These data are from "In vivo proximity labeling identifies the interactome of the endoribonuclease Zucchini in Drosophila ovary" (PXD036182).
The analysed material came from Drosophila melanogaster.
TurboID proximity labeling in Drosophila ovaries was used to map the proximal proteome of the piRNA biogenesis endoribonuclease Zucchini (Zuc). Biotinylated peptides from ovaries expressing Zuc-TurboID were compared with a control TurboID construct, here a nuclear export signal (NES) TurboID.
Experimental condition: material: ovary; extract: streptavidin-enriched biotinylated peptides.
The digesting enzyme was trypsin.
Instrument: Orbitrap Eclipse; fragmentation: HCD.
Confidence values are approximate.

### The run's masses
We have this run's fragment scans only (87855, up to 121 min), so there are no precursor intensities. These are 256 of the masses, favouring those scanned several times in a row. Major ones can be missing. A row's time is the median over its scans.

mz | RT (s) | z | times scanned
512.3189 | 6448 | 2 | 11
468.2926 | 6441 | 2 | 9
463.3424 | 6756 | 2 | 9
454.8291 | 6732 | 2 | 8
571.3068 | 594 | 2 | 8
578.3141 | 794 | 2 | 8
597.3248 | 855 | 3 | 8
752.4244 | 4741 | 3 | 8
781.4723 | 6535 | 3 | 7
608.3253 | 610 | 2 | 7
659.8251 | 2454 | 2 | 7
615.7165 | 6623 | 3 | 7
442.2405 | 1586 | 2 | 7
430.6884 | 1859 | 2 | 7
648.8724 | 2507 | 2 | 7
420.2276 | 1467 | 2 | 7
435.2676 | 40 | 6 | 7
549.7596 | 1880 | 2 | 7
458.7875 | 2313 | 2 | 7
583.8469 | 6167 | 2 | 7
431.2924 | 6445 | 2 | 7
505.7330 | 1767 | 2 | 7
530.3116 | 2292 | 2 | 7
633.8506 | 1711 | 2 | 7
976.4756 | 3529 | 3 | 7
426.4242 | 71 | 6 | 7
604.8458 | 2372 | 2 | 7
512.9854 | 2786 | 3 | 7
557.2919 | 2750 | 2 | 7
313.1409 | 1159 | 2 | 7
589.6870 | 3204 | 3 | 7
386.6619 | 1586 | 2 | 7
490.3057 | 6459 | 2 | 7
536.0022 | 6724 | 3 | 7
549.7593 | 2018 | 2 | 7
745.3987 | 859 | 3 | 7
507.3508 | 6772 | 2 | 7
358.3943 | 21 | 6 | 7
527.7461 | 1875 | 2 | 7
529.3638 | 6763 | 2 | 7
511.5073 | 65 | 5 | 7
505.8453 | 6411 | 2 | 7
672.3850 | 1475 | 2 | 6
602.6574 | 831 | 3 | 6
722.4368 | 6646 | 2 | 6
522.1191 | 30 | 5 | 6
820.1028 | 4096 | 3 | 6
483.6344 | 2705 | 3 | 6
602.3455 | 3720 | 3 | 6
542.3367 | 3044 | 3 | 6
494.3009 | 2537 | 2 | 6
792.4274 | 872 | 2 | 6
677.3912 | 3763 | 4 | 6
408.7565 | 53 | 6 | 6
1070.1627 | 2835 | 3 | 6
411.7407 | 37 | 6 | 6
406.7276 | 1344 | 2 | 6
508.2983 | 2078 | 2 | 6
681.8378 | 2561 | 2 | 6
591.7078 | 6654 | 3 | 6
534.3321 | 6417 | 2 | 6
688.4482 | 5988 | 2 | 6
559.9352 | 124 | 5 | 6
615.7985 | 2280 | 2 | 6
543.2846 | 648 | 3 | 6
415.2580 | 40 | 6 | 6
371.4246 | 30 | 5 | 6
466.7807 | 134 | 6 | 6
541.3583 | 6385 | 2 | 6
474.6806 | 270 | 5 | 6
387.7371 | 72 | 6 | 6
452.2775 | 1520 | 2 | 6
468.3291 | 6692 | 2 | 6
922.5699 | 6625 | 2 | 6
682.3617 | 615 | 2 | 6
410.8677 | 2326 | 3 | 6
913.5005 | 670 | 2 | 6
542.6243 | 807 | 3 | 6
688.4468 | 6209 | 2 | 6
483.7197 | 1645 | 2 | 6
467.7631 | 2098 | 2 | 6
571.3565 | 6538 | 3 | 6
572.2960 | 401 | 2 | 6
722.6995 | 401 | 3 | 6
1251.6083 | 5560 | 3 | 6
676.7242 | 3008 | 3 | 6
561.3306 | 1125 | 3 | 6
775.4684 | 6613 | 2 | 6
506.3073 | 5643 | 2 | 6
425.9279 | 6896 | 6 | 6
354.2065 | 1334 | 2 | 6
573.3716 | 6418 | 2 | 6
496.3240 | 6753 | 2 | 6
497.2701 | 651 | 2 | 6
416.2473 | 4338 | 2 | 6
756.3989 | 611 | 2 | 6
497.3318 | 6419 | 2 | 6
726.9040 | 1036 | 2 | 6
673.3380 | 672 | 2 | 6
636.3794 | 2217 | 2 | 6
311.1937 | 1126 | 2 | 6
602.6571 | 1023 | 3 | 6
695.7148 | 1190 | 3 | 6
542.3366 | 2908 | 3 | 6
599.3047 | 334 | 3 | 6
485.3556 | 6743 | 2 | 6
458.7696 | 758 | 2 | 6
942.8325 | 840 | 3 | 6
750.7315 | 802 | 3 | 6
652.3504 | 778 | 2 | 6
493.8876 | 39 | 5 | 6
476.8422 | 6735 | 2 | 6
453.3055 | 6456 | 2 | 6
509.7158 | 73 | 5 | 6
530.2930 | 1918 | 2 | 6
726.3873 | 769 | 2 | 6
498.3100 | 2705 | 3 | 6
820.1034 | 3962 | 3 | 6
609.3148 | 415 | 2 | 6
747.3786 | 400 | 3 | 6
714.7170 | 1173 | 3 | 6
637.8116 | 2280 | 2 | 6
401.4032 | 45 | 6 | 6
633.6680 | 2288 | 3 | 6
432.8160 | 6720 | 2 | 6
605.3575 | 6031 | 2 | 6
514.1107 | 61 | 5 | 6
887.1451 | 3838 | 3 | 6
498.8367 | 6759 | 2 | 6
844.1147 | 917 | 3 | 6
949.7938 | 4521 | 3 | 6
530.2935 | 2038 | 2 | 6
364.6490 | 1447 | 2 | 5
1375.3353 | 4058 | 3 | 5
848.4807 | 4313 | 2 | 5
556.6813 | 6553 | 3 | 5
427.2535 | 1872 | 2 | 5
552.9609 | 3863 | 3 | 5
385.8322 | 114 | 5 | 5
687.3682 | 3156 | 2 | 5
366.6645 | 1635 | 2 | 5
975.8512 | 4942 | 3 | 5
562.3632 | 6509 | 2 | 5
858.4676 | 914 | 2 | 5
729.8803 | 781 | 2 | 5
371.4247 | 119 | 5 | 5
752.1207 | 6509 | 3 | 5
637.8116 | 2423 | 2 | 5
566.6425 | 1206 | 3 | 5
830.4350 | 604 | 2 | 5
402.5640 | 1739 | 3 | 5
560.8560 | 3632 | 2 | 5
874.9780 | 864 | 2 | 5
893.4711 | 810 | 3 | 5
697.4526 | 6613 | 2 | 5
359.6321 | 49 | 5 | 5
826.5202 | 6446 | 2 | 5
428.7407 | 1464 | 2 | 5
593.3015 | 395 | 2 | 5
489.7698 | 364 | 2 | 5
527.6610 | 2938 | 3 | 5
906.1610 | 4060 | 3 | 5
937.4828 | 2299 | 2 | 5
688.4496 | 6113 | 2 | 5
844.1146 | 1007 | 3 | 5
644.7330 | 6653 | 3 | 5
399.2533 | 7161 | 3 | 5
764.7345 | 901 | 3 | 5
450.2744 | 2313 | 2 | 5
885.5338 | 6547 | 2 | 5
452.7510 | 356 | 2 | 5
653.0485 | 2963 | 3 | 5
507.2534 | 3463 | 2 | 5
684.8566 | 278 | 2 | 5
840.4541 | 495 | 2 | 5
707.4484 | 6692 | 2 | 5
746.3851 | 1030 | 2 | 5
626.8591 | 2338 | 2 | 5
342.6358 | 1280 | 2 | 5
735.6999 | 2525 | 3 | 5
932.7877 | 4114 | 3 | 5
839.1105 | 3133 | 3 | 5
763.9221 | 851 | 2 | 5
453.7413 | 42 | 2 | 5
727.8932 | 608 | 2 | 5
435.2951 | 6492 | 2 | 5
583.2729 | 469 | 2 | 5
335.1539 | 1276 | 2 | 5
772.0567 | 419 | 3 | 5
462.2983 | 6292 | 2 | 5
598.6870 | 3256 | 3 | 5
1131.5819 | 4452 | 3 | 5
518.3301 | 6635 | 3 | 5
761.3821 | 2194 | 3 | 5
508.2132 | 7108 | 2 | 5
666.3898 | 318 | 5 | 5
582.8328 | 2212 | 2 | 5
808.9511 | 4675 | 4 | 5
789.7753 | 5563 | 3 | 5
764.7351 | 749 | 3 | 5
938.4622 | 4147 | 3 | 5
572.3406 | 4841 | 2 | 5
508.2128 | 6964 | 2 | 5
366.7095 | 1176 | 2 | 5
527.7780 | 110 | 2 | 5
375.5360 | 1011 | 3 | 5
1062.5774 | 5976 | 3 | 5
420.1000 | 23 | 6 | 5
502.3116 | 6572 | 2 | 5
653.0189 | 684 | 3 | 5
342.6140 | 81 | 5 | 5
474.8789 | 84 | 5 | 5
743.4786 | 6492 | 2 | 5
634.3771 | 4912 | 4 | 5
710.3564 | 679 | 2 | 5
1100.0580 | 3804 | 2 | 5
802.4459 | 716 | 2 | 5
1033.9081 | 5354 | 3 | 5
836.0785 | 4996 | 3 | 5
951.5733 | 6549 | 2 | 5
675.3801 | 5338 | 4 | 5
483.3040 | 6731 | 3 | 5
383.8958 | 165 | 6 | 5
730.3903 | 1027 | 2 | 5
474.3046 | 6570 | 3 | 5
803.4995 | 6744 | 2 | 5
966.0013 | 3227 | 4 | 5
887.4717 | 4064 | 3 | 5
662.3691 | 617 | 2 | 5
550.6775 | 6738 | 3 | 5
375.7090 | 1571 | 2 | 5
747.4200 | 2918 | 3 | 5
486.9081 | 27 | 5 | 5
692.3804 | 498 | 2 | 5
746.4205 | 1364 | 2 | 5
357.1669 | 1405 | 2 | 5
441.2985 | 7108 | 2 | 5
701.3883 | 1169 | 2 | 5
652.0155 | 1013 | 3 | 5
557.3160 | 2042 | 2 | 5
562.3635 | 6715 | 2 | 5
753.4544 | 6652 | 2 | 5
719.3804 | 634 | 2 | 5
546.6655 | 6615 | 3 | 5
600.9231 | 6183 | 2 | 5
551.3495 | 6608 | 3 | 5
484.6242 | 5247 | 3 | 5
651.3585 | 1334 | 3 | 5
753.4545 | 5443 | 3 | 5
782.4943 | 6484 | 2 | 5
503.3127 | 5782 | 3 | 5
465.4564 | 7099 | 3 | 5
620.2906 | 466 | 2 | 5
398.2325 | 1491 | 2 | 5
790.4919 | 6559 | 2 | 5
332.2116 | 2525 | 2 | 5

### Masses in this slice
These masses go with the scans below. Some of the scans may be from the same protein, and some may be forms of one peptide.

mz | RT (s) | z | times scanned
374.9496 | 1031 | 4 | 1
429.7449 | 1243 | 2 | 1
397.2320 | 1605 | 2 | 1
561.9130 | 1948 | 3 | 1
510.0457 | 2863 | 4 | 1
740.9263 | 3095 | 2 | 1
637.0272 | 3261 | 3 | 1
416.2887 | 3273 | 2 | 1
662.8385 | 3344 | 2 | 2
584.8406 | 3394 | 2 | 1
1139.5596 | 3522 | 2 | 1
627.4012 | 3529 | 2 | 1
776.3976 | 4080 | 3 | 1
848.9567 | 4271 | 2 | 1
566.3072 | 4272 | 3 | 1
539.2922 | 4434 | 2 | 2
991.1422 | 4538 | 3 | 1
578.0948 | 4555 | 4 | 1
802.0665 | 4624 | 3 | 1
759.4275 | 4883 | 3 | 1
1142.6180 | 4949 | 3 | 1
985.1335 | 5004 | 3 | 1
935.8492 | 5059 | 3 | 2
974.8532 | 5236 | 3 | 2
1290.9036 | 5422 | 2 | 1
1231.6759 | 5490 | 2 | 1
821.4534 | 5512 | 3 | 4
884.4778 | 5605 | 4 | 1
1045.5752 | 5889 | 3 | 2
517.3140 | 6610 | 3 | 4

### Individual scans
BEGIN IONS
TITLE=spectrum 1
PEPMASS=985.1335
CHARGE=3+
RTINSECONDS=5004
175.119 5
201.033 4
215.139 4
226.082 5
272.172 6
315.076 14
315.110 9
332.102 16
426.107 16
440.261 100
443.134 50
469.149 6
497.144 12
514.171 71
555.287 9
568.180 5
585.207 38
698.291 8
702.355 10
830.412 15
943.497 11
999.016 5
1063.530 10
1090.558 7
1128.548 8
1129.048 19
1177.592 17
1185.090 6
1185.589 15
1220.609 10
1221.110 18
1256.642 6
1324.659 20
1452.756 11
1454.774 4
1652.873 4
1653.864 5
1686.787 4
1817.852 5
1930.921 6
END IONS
Peptide: C(pyrocam)GNQAALMELDDSLKFSFLQFDPAPR
Match confidence: 0.70
From: Serine/threonine-protein phosphatase PP2A (mts, P23696), if the peptide is right
Fragment ions:
mz,ion
175.12,y(1)+
201.03,b(2)+
272.17,y(2)+
315.08,b(3)+
426.11,b(4)-NH3+
440.26,y(4)+
443.13,b(4)+
497.14,b(5)-NH3+
514.17,b(5)+
555.29,y(5)+
568.18,b(6)-NH3+
585.21,b(6)+
698.29,b(7)+
702.36,y(6)+
830.41,y(7)+
943.50,y(8)+
1090.56,y(9)+
1128.55,y(19)++
1129.05,y(19)++ isotope
1177.59,y(10)+
1185.09,y(20)++
1185.59,y(20)++ isotope
1220.61,y(21)++
1221.11,y(21)++ isotope
1324.66,y(11)+
1452.76,y(12)+
1652.87,y(14)+
1653.86,y(14)+ isotope

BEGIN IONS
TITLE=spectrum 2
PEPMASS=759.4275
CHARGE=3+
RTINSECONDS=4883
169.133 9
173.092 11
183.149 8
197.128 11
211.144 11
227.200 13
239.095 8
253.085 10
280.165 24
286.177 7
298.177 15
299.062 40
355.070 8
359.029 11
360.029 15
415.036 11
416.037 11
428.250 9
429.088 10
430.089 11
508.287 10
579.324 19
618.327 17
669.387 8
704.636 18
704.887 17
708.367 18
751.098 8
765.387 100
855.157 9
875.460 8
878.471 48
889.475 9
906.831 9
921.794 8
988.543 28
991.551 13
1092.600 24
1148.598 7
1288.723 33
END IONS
Peptide: TAIAALQYGVPVTLIGEAVFSR
Match confidence: 0.99
From: 6-phosphogluconate dehydrogenase, decarboxylating (Pgd, P41572)
Fragment ions:
mz,ion
169.13,int VP-CO
173.09,b(2)+
197.13,int VP
280.17,int PVT-H2O
286.18,b(3)+
298.18,int PVT
428.25,b(5)+
508.29,y(4)+
579.32,y(5)+
669.39,b(7)+
708.37,y(6)+
765.39,y(7)+
878.47,y(8)+
889.48,b(9)+
988.54,b(10)+
991.55,y(9)+
1092.60,y(10)+
1288.72,y(12)+

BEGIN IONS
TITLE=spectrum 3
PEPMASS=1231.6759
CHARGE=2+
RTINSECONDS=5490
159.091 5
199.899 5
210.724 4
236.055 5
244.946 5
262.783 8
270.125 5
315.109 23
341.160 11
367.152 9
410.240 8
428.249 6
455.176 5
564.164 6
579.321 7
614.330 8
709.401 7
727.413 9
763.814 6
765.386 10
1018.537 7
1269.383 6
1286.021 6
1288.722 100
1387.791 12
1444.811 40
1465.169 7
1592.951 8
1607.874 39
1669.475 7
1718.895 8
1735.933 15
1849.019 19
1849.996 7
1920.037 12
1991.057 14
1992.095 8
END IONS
Against scan 2, the neutral mass is about 186.08 Da heavier. Shared peaks include that scan's y(5)+, y(7)+ and y(12)+. Moved by the same mass: that scan's b(5)+ to 614.33 (b(6)+ here).
Peptide: WTAIAALQYGVPVTLIGEAVFSR
Match confidence: 0.90
From: 6-phosphogluconate dehydrogenase, decarboxylating (Pgd, P41572)
Fragment ions:
mz,ion
159.09,Imm-W
270.13,b(2)-H2O+
341.16,b(3)-H2O+
579.32,y(5)+
614.33,b(6)+
709.40,b(7)-H2O+
727.41,b(7)+
765.39,y(7)+
1018.54,b(9)+
1288.72,y(12)+
1387.79,y(13)+
1444.81,y(14)+
1607.87,y(15)+
1718.90,y(16)-NH3+
1735.93,y(16)+
1849.02,y(17)+
1920.04,y(18)+

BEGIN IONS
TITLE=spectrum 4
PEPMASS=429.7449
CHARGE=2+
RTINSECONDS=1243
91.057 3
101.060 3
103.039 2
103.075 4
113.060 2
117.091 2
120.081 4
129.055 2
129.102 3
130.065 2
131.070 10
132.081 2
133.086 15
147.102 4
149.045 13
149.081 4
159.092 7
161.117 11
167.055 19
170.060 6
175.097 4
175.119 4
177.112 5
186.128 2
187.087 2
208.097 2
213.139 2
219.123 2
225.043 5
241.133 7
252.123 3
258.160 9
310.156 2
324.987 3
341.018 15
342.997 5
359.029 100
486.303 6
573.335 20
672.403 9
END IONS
Peptide: WVSPTLR
Match confidence: 0.98
From: Large ribosomal subunit protein mL44 (mRpL44, Q7K141)
Fragment ions:
mz,ion
159.09,Imm-W
175.12,y(1)+
258.16,a(2)+
486.30,y(4)+
573.34,y(5)+
672.40,y(6)+

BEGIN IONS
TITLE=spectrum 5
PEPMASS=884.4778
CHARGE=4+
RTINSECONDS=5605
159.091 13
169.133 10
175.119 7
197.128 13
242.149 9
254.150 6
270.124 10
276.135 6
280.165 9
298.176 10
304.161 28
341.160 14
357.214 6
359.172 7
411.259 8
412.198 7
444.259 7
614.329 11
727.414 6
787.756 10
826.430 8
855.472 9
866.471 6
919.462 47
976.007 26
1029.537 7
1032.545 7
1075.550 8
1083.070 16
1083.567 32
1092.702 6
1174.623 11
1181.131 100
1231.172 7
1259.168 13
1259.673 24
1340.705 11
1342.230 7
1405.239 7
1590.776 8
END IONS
Peptide: WTAIAALQYGVPVTLIGEAVFSRC(cam)LSALKDER
Match confidence: 0.90
From: 6-phosphogluconate dehydrogenase, decarboxylating (Pgd, P41572)
Fragment ions:
mz,ion
159.09,Imm-W
169.13,int VP-CO
175.12,y(1)+
197.13,int VP
242.15,int LQ
254.15,int GVP
270.12,b(2)-H2O+
280.17,int PVT-H2O
298.18,int PVT
304.16,y(2)+
341.16,b(3)-H2O+
357.21,int LKD
359.17,b(3)+
411.26,int PVTL
614.33,b(6)+
727.41,b(7)+
787.76,y(21)+++
826.43,y(14)++
855.47,b(8)+
919.46,y(16)++
976.01,y(17)++
1032.55,y(18)++
1075.55,b(10)+
1083.07,y(19)++
1083.57,y(19)++ isotope
1174.62,b(11)+
1181.13,y(21)++
1259.17,y(23)++
1259.67,y(23)++ isotope
1340.71,y(24)++

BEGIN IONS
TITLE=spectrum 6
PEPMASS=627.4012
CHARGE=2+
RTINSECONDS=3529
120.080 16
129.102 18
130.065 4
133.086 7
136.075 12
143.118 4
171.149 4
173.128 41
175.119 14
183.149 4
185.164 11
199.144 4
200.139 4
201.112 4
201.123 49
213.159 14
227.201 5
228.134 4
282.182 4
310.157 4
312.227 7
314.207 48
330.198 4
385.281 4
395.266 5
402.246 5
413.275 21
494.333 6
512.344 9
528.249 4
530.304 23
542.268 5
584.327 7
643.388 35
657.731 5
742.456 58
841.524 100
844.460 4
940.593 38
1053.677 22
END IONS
Peptide: SILVVVLQQVR
Match confidence: 0.99
From: Telo2 interacting protein 1 (Tti1, Q9VH80)
Fragment ions:
mz,ion
171.15,int VV-CO
173.13,a(2)+
175.12,y(1)+
185.16,int LV-CO
199.14,int VV
200.14,int QV-CO
201.12,b(2)+
213.16,int LV
228.13,int QV
312.23,int LVV
314.21,b(3)+
385.28,a(4)+
395.27,b(4)-H2O+
402.25,y(3)+
413.28,b(4)+
494.33,b(5)-H2O+
512.34,b(5)+
530.30,y(4)+
643.39,y(5)+
742.46,y(6)+
841.52,y(7)+
940.59,y(8)+
1053.68,y(9)+

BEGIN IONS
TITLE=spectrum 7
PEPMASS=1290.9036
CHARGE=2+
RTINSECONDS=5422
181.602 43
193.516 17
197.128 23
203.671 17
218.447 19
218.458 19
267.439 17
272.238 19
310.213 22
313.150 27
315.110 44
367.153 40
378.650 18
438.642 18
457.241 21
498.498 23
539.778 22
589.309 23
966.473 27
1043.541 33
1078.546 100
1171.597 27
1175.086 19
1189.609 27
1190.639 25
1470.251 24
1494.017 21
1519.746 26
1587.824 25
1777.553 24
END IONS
Peptide: unidentified

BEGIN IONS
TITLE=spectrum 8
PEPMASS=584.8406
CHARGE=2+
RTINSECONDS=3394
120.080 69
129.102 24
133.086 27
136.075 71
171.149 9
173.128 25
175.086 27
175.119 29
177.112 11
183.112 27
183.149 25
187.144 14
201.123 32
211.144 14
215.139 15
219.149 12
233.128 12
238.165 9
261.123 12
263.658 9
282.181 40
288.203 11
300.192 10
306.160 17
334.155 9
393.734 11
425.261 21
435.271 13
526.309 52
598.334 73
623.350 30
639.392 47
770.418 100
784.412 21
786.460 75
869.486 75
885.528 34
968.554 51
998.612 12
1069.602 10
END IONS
Peptide: VTVVFSTIFR
Match confidence: 0.99
From: Actin-related protein 2/3 complex subunit 2 (Arpc2, Q9VIM5)
Fragment ions:
mz,ion
120.08,Imm-F
173.13,a(2)+
175.12,y(1)+
183.11,b(2)-H2O+
187.14,int TI-CO
201.12,b(2)+
215.14,int TI
282.18,b(3)-H2O+
300.19,b(3)+
435.27,y(3)+
623.35,y(5)+
770.42,y(6)+
869.49,y(7)+
968.55,y(8)+
1069.60,y(9)+

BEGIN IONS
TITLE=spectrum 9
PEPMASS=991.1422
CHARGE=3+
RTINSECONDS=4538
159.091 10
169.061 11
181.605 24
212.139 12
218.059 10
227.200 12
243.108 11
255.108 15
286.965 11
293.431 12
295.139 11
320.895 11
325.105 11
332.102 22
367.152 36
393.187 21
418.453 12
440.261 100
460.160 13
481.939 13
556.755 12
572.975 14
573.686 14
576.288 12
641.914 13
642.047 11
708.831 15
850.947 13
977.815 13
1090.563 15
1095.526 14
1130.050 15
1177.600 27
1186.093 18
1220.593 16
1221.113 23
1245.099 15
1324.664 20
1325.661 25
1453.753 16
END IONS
Peptide: C(cam)GNQAALMELDDSLKFSFLQFDPAPR with an M+1 precursor
Match confidence: 0.90
From: Serine/threonine-protein phosphatase PP2A (mts, P23696)
Fragment ions:
mz,ion
218.06,b(2)+
332.10,b(3)+
440.26,y(4)+
460.16,b(4)+
1090.56,y(9)+
1177.60,y(10)+
1324.66,y(11)+
1325.66,y(11)+ isotope

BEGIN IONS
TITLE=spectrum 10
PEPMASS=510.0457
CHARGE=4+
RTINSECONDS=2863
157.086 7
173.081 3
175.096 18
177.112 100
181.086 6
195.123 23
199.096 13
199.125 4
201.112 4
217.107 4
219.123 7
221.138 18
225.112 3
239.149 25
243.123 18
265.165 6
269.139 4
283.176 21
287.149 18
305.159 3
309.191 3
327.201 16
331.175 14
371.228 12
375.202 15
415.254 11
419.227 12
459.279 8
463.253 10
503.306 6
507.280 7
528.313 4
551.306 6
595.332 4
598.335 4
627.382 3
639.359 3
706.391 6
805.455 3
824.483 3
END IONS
Peptide: KNTALVLLNQHVSLSFPR
Match confidence: 0.60
From: GM04645p (Ugt302C1, Q9VGT3), if the peptide is right
Fragment ions:
mz,ion
463.25,y(8)-NH3++
528.31,b(5)+
627.38,b(6)+
706.39,y(6)+
805.46,y(7)+

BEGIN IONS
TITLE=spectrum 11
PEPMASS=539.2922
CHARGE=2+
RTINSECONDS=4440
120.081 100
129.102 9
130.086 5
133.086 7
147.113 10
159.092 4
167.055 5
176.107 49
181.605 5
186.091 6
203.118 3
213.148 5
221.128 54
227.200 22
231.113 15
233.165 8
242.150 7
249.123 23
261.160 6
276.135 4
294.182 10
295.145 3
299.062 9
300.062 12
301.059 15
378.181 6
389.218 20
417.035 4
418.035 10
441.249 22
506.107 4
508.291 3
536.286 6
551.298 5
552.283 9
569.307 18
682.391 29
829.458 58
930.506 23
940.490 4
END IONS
Peptide: FTFLQFFK
Match confidence: 0.99
From: RE09889p (hoe1, Q8IGX6)
Fragment ions:
mz,ion
120.08,Imm-F
129.10,y(1)-H2O+
130.09,y(1)-NH3+
147.11,y(1)+
221.13,a(2)+
231.11,b(2)-H2O+
233.17,int FL-CO
242.15,int LQ
249.12,b(2)+
261.16,int FL
276.14,int QF
294.18,y(2)+
295.15,int FF
378.18,b(3)-H2O+
389.22,int FLQ
441.25,y(3)+
536.29,int FLQF
551.30,y(4)-H2O+
552.28,y(4)-NH3+
569.31,y(4)+
682.39,y(5)+
829.46,y(6)+
930.51,y(7)+

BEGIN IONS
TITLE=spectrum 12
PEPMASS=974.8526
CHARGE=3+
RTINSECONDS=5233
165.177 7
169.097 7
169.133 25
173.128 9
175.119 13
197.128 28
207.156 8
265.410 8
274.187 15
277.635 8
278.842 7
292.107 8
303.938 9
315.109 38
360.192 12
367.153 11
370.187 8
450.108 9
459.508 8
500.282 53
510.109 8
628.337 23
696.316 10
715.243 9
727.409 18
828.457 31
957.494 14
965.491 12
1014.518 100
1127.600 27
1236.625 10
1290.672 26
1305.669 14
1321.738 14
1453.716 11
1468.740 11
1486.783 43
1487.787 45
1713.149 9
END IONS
Peptide: FLAGFC(cam)VGIASLSLPVYLGETVQPEVR
Match confidence: 0.99
From: Trehalose transporter 1 (Tret1, A1Z8N1)
Fragment ions:
mz,ion
169.13,int PV-CO
175.12,y(1)+
197.13,int PV
274.19,y(2)+
360.19,int PVY
500.28,y(4)+
628.34,y(5)+
696.32,b(6)+
727.41,y(6)+
828.46,y(7)+
957.49,y(8)+
965.49,b(9)+
1014.52,y(9)+
1127.60,y(10)+
1290.67,y(11)+
1305.67,b(13)-H2O+
1486.78,y(13)+
1487.79,y(13)+ isotope

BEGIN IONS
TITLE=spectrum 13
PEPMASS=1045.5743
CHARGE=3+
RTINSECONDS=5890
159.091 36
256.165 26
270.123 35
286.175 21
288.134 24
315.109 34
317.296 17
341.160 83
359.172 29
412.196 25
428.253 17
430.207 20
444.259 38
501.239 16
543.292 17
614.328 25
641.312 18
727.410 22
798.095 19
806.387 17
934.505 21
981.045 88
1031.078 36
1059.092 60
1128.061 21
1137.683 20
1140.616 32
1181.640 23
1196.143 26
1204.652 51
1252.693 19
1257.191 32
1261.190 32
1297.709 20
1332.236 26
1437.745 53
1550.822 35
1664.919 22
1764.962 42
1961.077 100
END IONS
Against scan 5, the neutral mass is about 400.18 Da lighter. The peaks in common include that scan's b(3)+, b(6)+ and b(7)+. Moved by the same mass, divided by the ion's charge: that scan's y(21)++ to 981.05 (y(18)++ here), y(23)++ to 1059.09 (y(20)++ here), y(24)++ to 1140.62 (y(21)++ here).
Peptide: WTAIAALQYGVPVTLIGEAVFSRC(cam)LSALK
Match confidence: 0.90
From: 6-phosphogluconate dehydrogenase, decarboxylating (Pgd, P41572)
Fragment ions:
mz,ion
159.09,Imm-W
256.17,int AIA
270.12,b(2)-H2O+
286.18,int TAI
288.13,b(2)+
341.16,b(3)-H2O+
359.17,b(3)+
543.29,b(5)+
614.33,b(6)+
727.41,b(7)+
934.51,y(8)+
981.05,y(18)++
1059.09,y(20)++
1140.62,y(21)++
1196.14,y(22)-NH3++
1204.65,y(22)++
1252.69,y(23)-NH3++
1261.19,y(23)++
1332.24,y(25)++
1437.75,y(13)+
1550.82,y(14)+
1764.96,y(16)+
1961.08,y(18)+

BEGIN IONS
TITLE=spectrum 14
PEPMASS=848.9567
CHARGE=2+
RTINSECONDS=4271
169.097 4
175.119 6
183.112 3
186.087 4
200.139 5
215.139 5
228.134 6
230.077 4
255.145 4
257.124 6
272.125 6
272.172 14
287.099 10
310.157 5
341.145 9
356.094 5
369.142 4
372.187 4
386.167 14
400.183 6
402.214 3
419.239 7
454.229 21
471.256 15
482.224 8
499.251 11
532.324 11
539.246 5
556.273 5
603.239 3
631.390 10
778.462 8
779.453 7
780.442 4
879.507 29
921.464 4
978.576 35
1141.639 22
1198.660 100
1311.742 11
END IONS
Peptide: VGDNIGYVTFVLFPR
Match confidence: 0.99
From: Actin-related protein 2/3 complex subunit 2 (Arpc2, Q9VIM5)
Fragment ions:
mz,ion
175.12,y(1)+
200.14,int NI-CO
228.13,int NI
230.08,int DN
255.15,y(2)-NH3+
272.13,b(3)+
272.17,y(2)+
287.10,int GDN
369.14,b(4)-NH3+
386.17,b(4)+
400.18,int GDNI
402.21,y(3)-NH3+
419.24,y(3)+
471.26,a(5)+
482.22,b(5)-NH3+
499.25,b(5)+
532.32,y(4)+
539.25,b(6)-NH3+
556.27,b(6)+
631.39,y(5)+
778.46,y(6)+
879.51,y(7)+
978.58,y(8)+
1141.64,y(9)+
1198.66,y(10)+
1311.74,y(11)+

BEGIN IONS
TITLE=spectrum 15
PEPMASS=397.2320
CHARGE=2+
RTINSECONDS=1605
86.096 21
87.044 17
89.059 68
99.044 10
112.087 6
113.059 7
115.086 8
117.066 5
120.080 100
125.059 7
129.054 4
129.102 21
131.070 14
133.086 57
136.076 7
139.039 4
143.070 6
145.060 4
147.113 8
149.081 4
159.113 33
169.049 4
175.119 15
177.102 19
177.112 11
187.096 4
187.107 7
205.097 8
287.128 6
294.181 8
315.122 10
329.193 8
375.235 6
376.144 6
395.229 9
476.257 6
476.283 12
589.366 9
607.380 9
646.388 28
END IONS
Peptide: FGLTSIR
Match confidence: 0.98
From: Molybdopterin synthase sulfur carrier subunit (Mocs2A, P0C919)
Fragment ions:
mz,ion
86.10,Imm-L/I
112.09,Imm-R-NH3
120.08,Imm-F
175.12,y(1)+
177.10,a(2)+
205.10,b(2)+
375.24,y(3)+
476.28,y(4)+
589.37,y(5)+
646.39,y(6)+

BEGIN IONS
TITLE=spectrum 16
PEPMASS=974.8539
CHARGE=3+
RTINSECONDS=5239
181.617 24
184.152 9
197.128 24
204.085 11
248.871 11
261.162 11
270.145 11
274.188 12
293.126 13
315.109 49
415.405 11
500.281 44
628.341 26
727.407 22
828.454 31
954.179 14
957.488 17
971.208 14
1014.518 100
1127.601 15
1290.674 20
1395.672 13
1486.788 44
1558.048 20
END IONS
Same precursor as scan 12 and at about the same time. Recurring here: that scan's y(5)+, y(6)+, y(7)+, y(8)+, y(9)+, y(10)+, y(11)+ and y(13)+.
Peptide: FLAGFC(cam)VGIASLSLPVYLGETVQPEVR
Match confidence: 0.90
From: Trehalose transporter 1 (Tret1, A1Z8N1)
Fragment ions:
mz,ion
197.13,int PV
261.16,b(2)+
274.19,y(2)+
500.28,y(4)+
628.34,y(5)+
727.41,y(6)+
828.45,y(7)+
957.49,y(8)+
1014.52,y(9)+
1127.60,y(10)+
1290.67,y(11)+
1486.79,y(13)+

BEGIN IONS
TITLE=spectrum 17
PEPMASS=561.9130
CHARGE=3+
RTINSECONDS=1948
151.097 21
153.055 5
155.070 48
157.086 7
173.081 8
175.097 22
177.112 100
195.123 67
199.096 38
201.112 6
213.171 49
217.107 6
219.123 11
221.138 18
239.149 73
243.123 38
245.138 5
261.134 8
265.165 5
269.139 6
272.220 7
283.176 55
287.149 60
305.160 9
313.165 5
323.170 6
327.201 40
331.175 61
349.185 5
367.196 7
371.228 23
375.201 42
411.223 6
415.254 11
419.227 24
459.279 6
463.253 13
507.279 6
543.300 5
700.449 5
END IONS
Peptide: none found

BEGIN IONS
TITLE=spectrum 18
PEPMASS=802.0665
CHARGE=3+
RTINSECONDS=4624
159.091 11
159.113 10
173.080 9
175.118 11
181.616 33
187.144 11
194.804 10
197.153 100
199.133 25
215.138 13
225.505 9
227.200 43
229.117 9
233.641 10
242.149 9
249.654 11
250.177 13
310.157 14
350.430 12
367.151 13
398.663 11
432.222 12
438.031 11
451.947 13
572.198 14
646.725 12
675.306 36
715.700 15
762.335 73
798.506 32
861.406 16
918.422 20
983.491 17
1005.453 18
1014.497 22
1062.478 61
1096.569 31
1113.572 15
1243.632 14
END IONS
Peptide: C(pyrocam)DELAKLGLLFVGSGVSGGEEGAR
Match confidence: 0.70
From: 6-phosphogluconate dehydrogenase, decarboxylating (Pgd, P41572), if the peptide is right
Fragment ions:
mz,ion
175.12,y(1)+
432.22,y(4)+
572.20,b(5)+
675.31,y(7)+
762.34,y(8)+
861.41,y(9)+
918.42,y(10)+
983.49,b(9)+
1005.45,y(11)+
1062.48,y(12)+
1096.57,b(10)+
1243.63,b(11)+

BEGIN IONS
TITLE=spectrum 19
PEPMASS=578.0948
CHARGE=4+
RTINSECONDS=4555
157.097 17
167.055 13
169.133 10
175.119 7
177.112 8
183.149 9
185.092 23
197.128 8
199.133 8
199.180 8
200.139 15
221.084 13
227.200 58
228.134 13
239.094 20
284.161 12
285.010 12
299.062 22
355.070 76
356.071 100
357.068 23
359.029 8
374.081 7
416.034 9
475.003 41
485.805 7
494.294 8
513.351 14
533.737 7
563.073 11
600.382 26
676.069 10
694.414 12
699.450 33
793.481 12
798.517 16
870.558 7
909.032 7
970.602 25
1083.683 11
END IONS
Peptide: SPVPIKDFQTLITAVVSPKIR
Match confidence: 0.99
From: RE65233p (CG15250, Q9W2Z9)
Fragment ions:
mz,ion
157.10,a(2)+
175.12,y(1)+
185.09,b(2)+
200.14,y(3)-NH3++
284.16,b(3)+
485.81,y(9)++
494.29,b(5)+
513.35,y(4)+
600.38,y(5)+
676.07,y(18)+++
699.45,y(6)+
798.52,y(7)+
970.60,y(9)+
1083.68,y(10)+

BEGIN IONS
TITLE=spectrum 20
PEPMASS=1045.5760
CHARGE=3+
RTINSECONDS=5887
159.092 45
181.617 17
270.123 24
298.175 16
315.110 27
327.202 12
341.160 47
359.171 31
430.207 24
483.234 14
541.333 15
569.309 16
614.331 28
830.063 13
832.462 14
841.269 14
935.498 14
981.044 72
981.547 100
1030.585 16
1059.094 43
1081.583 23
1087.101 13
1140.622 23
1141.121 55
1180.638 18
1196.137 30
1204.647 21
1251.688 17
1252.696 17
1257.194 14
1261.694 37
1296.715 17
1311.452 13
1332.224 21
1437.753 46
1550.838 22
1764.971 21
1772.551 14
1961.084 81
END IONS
Same precursor as scan 13 and at about the same time. Recurring here: that scan's y(14)+, y(16)+, y(18)+, y(18)++, y(20)++, y(21)++, y(22)++ and y(25)++.
Peptide: WTAIAALQYGVPVTLIGEAVFSRC(cam)LSALK
Match confidence: 0.99
From: 6-phosphogluconate dehydrogenase, decarboxylating (Pgd, P41572)
Fragment ions:
mz,ion
159.09,Imm-W
270.12,b(2)-H2O+
298.18,int PVT
327.20,int AIAA
341.16,b(3)-H2O+
359.17,b(3)+
614.33,b(6)+
832.46,y(15)++
981.04,y(18)++
981.55,y(18)++ isotope
1030.59,y(19)++
1059.09,y(20)++
1081.58,y(9)+
1140.62,y(21)++
1141.12,y(21)++ isotope
1180.64,y(10)+
1196.14,y(22)-NH3++
1204.65,y(22)++
1251.69,y(11)+
1252.70,y(23)-NH3++
1296.72,y(24)++
1332.22,y(25)++
1437.75,y(13)+
1550.84,y(14)+
1764.97,y(16)+
1961.08,y(18)+

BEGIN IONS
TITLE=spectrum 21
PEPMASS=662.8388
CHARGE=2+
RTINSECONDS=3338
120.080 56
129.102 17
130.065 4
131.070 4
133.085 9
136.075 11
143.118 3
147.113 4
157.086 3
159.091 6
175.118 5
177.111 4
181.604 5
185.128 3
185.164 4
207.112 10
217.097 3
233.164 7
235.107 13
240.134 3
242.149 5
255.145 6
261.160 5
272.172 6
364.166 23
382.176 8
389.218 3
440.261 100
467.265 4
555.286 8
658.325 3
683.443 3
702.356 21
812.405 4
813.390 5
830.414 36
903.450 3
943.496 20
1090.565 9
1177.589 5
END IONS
Peptide: FSFLQFDPAPR
Match confidence: 0.99
From: Serine/threonine-protein phosphatase PP2A (mts, P23696)
Fragment ions:
mz,ion
120.08,Imm-F
175.12,y(1)+
207.11,a(2)+
217.10,b(2)-H2O+
233.16,int FL-CO
235.11,b(2)+
242.15,int LQ
255.15,y(2)-NH3+
261.16,int FL
272.17,y(2)+
364.17,b(3)-H2O+
382.18,b(3)+
389.22,int FLQ
440.26,y(4)+
555.29,y(5)+
702.36,y(6)+
812.41,y(7)-H2O+
813.39,y(7)-NH3+
830.41,y(7)+
943.50,y(8)+
1090.57,y(9)+
1177.59,y(10)+

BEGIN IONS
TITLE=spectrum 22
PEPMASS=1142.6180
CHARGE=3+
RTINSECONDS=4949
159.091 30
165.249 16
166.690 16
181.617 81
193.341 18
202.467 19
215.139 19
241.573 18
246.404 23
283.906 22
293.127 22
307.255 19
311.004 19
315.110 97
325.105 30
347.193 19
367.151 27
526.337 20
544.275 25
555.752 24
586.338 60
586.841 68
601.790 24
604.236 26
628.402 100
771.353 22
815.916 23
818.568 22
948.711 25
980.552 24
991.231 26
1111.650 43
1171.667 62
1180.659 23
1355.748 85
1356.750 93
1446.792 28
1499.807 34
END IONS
Peptide: APLIGLGTFGAISWNTDLVGSPSPPSYVPSALLK
Match confidence: 0.60
From: GM04645p (Ugt302C1, Q9VGT3), if the peptide is right
Fragment ions:
mz,ion
159.09,Imm-W
544.28,int PPSYV
586.34,y(11)++
586.84,y(11)++ isotope
628.40,y(6)+
980.55,b(11)-H2O+
1111.65,b(12)+
1171.67,y(11)+
1180.66,b(13)-H2O+
1355.75,y(13)+
1356.75,y(13)+ isotope
1499.81,y(15)+

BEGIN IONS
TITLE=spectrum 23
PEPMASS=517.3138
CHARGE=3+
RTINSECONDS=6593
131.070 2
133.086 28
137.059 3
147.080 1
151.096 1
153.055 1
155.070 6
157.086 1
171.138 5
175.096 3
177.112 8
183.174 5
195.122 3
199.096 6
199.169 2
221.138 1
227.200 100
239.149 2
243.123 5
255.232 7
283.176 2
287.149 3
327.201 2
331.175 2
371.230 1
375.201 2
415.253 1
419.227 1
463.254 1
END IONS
Peptide: unassigned

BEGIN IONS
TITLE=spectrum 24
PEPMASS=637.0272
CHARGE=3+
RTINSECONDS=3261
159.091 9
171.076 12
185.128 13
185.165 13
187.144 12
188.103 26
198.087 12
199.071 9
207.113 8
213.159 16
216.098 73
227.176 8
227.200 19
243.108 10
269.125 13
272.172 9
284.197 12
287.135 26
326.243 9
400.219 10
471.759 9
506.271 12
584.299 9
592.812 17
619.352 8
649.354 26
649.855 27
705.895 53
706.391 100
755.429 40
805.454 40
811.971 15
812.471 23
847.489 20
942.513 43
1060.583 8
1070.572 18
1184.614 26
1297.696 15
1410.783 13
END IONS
Peptide: NTALVLLNQHVSLSFPR
Match confidence: 0.99
From: GM04645p (Ugt302C1, Q9VGT3)
Fragment ions:
mz,ion
185.13,int AL
185.17,int LV-CO
188.10,a(2)+
198.09,b(2)-H2O+
199.07,b(2)-NH3+
213.16,int LV
216.10,b(2)+
227.18,int LL
243.11,int NQ
269.13,b(3)-H2O+
272.17,y(2)+
284.20,int ALV
287.14,b(3)+
326.24,int LVL
400.22,b(4)+
471.76,y(8)++
506.27,y(4)+
584.30,y(10)-NH3++
592.81,y(10)++
619.35,y(5)+
649.35,y(11)++
649.86,y(11)++ isotope
705.90,y(12)++
706.39,y(6)+
755.43,y(13)++
805.45,y(7)+
811.97,y(14)++
812.47,y(14)++ isotope
847.49,y(15)++
942.51,y(8)+
1070.57,y(9)+
1184.61,y(10)+
1297.70,y(11)+
1410.78,y(12)+

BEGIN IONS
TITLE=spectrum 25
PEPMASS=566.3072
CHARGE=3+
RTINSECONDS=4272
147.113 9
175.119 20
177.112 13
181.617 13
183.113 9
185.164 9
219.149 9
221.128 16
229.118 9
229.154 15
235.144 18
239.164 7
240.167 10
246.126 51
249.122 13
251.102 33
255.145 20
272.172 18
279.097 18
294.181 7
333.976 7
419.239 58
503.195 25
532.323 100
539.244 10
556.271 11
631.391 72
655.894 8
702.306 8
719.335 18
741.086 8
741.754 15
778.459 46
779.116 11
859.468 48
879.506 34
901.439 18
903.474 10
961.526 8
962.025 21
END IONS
The same neutral mass as scan 14, in a different charge state and at about the same time. The peaks in common include that scan's b(6)+, y(1)+, y(2)+, y(3)+, y(4)+, y(5)+, y(6)+ and y(7)+.
Peptide: VGDNIGYVTFVLFPR
Match confidence: 0.99
From: Actin-related protein 2/3 complex subunit 2 (Arpc2, Q9VIM5)
Fragment ions:
mz,ion
175.12,y(1)+
221.13,int TF-CO
249.12,int TF
255.15,y(2)-NH3+
272.17,y(2)+
419.24,y(3)+
532.32,y(4)+
539.24,b(6)-NH3+
556.27,b(6)+
631.39,y(5)+
702.31,b(7)-NH3+
719.34,b(7)+
778.46,y(6)+
879.51,y(7)+
901.44,b(9)-H2O+

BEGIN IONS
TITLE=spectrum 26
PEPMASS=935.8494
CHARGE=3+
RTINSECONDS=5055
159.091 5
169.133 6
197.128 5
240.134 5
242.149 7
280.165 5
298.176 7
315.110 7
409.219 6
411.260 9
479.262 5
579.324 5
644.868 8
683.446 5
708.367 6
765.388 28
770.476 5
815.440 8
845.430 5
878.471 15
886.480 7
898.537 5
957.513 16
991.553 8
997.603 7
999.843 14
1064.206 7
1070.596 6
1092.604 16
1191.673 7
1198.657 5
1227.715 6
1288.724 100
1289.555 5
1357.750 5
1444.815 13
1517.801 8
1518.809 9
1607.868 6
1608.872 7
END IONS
Against scan 3, the neutral mass is about 343.19 Da heavier. Recurring here: scan 3's y(5)+, y(7)+, y(12)+, y(14)+ and y(15)+. Shifted by that mass: scan 3's b(6)+ to 957.51 (b(10)+ here), b(7)+ to 1070.60 (b(11)+ here).
Peptide: GTGKWTAIAALQYGVPVTLIGEAVFSR
Match confidence: 0.99
From: 6-phosphogluconate dehydrogenase, decarboxylating (Pgd, P41572)
Fragment ions:
mz,ion
159.09,Imm-W
169.13,int VP-CO
197.13,int VP
242.15,int LQ
280.17,int PVT-H2O
298.18,int PVT
409.22,y(3)+
411.26,int PVTL
479.26,b(10)++
579.32,y(5)+
644.87,y(12)++
708.37,y(6)+
765.39,y(7)+
815.44,b(8)+
878.47,y(8)+
886.48,b(9)+
957.51,b(10)+
991.55,y(9)+
1070.60,b(11)+
1092.60,y(10)+
1191.67,y(11)+
1198.66,b(12)+
1288.72,y(12)+
1444.82,y(14)+
1517.80,b(15)+
1518.81,b(15)+ isotope
1607.87,y(15)+
1608.87,y(15)+ isotope

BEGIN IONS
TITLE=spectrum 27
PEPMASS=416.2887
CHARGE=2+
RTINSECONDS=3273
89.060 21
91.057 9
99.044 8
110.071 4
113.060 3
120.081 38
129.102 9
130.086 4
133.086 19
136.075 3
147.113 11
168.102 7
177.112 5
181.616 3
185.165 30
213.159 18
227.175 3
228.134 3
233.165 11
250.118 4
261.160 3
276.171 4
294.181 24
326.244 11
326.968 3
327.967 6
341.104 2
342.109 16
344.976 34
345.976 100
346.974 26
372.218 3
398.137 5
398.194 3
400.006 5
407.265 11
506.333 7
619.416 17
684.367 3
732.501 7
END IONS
Peptide: VLIVLFK
Match confidence: 0.99
From: Telo2 interacting protein 1 (Tti1, Q9VH80)
Fragment ions:
mz,ion
120.08,Imm-F
129.10,y(1)-H2O+
130.09,y(1)-NH3+
147.11,y(1)+
185.17,a(2)+
213.16,b(2)+
276.17,y(2)-H2O+
294.18,y(2)+
326.24,b(3)+
407.27,y(3)+
506.33,y(4)+
619.42,y(5)+
732.50,y(6)+

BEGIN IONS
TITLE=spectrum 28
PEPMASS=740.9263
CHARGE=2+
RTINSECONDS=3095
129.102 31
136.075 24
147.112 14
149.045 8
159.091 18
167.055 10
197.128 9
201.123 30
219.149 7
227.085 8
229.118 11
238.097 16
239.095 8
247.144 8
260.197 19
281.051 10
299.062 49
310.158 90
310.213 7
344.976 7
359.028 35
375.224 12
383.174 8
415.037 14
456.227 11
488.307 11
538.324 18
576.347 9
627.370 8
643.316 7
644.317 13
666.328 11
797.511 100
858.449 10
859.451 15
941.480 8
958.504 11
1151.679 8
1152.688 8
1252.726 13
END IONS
Peptide: DITK(bio)PVIIDLK
Match confidence: 0.90
From: Trehalose transporter 1 (Tret1, A1Z8N1)
Fragment ions:
mz,ion
129.10,y(1)-H2O+
147.11,y(1)+
201.12,a(2)+
229.12,b(2)+
260.20,y(2)+
310.21,int PVI
375.22,y(3)+
488.31,y(4)+
538.32,int PVIID
576.35,y(8)++
666.33,b(4)-H2O+
797.51,y(7)+
1151.68,y(8)+
1152.69,y(8)+ isotope
1252.73,y(9)+

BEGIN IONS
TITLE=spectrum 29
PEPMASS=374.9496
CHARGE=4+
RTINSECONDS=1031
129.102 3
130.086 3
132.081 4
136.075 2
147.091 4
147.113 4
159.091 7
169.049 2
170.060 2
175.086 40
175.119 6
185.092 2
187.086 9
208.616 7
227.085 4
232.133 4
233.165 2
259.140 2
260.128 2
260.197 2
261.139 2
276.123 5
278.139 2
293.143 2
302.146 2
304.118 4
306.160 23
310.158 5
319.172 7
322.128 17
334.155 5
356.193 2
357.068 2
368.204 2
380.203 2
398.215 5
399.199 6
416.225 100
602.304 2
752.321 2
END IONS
Peptide: no reliable match

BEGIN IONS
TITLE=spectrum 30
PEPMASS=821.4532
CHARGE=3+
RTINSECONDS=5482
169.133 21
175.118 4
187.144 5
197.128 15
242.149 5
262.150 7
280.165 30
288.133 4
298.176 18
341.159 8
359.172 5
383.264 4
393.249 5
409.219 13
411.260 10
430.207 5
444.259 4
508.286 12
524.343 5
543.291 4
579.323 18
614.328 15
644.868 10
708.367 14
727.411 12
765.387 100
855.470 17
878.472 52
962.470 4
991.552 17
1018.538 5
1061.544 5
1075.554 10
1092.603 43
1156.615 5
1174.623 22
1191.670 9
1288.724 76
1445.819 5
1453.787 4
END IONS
Same neutral mass as scan 3, in a different charge state and at about the same time. Shared peaks include that scan's b(6)+, b(7)+, b(9)+, y(5)+, y(7)+ and y(12)+.
Peptide: WTAIAALQYGVPVTLIGEAVFSR
Match confidence: 0.99
From: 6-phosphogluconate dehydrogenase, decarboxylating (Pgd, P41572)
Fragment ions:
mz,ion
169.13,int VP-CO
175.12,y(1)+
197.13,int VP
242.15,int LQ
262.15,y(2)+
280.17,int PVT-H2O
288.13,b(2)+
298.18,int PVT
341.16,b(3)-H2O+
359.17,b(3)+
409.22,y(3)+
411.26,int PVTL
508.29,y(4)+
524.34,int PVTLI
543.29,b(5)+
579.32,y(5)+
614.33,b(6)+
644.87,y(12)++
708.37,y(6)+
727.41,b(7)+
765.39,y(7)+
855.47,b(8)+
878.47,y(8)+
991.55,y(9)+
1018.54,b(9)+
1075.55,b(10)+
1092.60,y(10)+
1156.62,b(11)-H2O+
1174.62,b(11)+
1191.67,y(11)+
1288.72,y(12)+
1453.79,b(14)-H2O+

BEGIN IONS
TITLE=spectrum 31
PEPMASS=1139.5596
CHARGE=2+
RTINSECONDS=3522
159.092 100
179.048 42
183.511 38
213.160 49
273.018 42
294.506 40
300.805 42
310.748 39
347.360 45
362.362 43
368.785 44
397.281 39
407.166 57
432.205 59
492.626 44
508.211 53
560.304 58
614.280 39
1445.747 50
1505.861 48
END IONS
Peptide: unidentified

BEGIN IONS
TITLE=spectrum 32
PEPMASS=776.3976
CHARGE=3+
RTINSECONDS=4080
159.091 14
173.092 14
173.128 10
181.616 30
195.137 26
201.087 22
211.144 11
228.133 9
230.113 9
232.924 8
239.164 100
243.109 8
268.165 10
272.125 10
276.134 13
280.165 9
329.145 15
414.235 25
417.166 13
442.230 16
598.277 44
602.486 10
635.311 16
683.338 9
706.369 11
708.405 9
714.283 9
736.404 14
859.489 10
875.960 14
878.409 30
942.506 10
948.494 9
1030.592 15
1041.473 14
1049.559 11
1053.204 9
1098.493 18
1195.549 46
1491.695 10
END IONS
Peptide: YIFNVVVPSLPGYGWSQGTSR
Match confidence: 0.90
From: Epoxide hydrolase (Jheh1, C8AXY5)
Fragment ions:
mz,ion
159.09,Imm-W
268.17,int LPG
598.28,y(11)++
635.31,y(6)+
708.41,a(6)+
736.40,b(6)+
878.41,y(8)+
1041.47,y(9)+
1098.49,y(10)+
1195.55,y(11)+

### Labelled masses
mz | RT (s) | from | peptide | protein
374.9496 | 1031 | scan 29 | no label | -
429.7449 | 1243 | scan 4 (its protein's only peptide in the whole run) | WVSPTLR | mRpL44 (rests on one peptide)
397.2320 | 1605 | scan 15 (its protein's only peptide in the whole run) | FGLTSIR | Mocs2A (rests on one peptide)
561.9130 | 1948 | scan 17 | no label | -
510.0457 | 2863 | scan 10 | KNTALVLLNQHVSLSFPR (uncertain) | Ugt302C1, if the peptide is right
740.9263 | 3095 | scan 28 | DITK(bio)PVIIDLK | Tret1
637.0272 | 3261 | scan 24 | NTALVLLNQHVSLSFPR | Ugt302C1
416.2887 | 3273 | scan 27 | VLIVLFK | Tti1
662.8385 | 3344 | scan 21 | FSFLQFDPAPR | mts
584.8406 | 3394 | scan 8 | VTVVFSTIFR | Arpc2
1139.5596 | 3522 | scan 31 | no label | -
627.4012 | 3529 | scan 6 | SILVVVLQQVR | Tti1
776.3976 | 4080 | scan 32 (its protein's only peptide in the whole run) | YIFNVVVPSLPGYGWSQGTSR | Jheh1 (rests on one peptide)
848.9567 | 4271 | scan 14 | VGDNIGYVTFVLFPR | Arpc2
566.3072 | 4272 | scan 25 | VGDNIGYVTFVLFPR | Arpc2
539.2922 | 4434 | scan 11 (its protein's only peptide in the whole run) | FTFLQFFK | hoe1 (rests on one peptide)
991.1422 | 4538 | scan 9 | C(cam)GNQAALMELDDSLKFSFLQFDPAPR with an M+1 precursor | mts
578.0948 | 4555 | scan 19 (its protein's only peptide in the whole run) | SPVPIKDFQTLITAVVSPKIR | RE65233p (Q9W2Z9) (rests on one peptide)
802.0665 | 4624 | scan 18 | C(pyrocam)DELAKLGLLFVGSGVSGGEEGAR (uncertain) | Pgd, if the peptide is right
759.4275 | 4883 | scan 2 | TAIAALQYGVPVTLIGEAVFSR | Pgd
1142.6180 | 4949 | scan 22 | APLIGLGTFGAISWNTDLVGSPSPPSYVPSALLK (uncertain) | Ugt302C1, if the peptide is right
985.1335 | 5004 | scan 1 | C(pyrocam)GNQAALMELDDSLKFSFLQFDPAPR (uncertain) | mts, if the peptide is right
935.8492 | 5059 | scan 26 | GTGKWTAIAALQYGVPVTLIGEAVFSR | Pgd
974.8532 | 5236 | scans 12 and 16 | FLAGFC(cam)VGIASLSLPVYLGETVQPEVR | Tret1
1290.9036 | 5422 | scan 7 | no label | -
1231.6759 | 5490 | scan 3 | WTAIAALQYGVPVTLIGEAVFSR | Pgd
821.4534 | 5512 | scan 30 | WTAIAALQYGVPVTLIGEAVFSR | Pgd
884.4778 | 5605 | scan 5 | WTAIAALQYGVPVTLIGEAVFSRC(cam)LSALKDER | Pgd
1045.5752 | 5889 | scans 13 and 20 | WTAIAALQYGVPVTLIGEAVFSRC(cam)LSALK | Pgd
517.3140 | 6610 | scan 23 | no label | -

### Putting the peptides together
- Scans 2, 3, 5, 13, 20, 26 and 30: 5 peptides of 6-phosphogluconate dehydrogenase, decarboxylating (Pgd, P41572). These scans cover residues 260-295 of its 481 residues. Scan 18 may belong here too.
- Scans 6 and 27: 2 peptides of Telo2 interacting protein 1 (Tti1, Q9VH80). These scans cover residues 92-102 and 208-214 of its 1080 residues.
- Scans 8, 14 and 25: 2 peptides of Actin-related protein 2/3 complex subunit 2 (Arpc2, Q9VIM5). These scans cover residues 161-170 and 216-230 of its 301 residues.
- Scans 9 and 21: 2 peptides of Serine/threonine-protein phosphatase PP2A (mts, P23696). These scans cover residues 269-294 of its 309 residues. Scan 1 may belong here too.
- Scans 12, 16 and 28: 2 peptides of Trehalose transporter 1 (Tret1, A1Z8N1). These scans cover residues 306-316 and 498-524 of its 857 residues.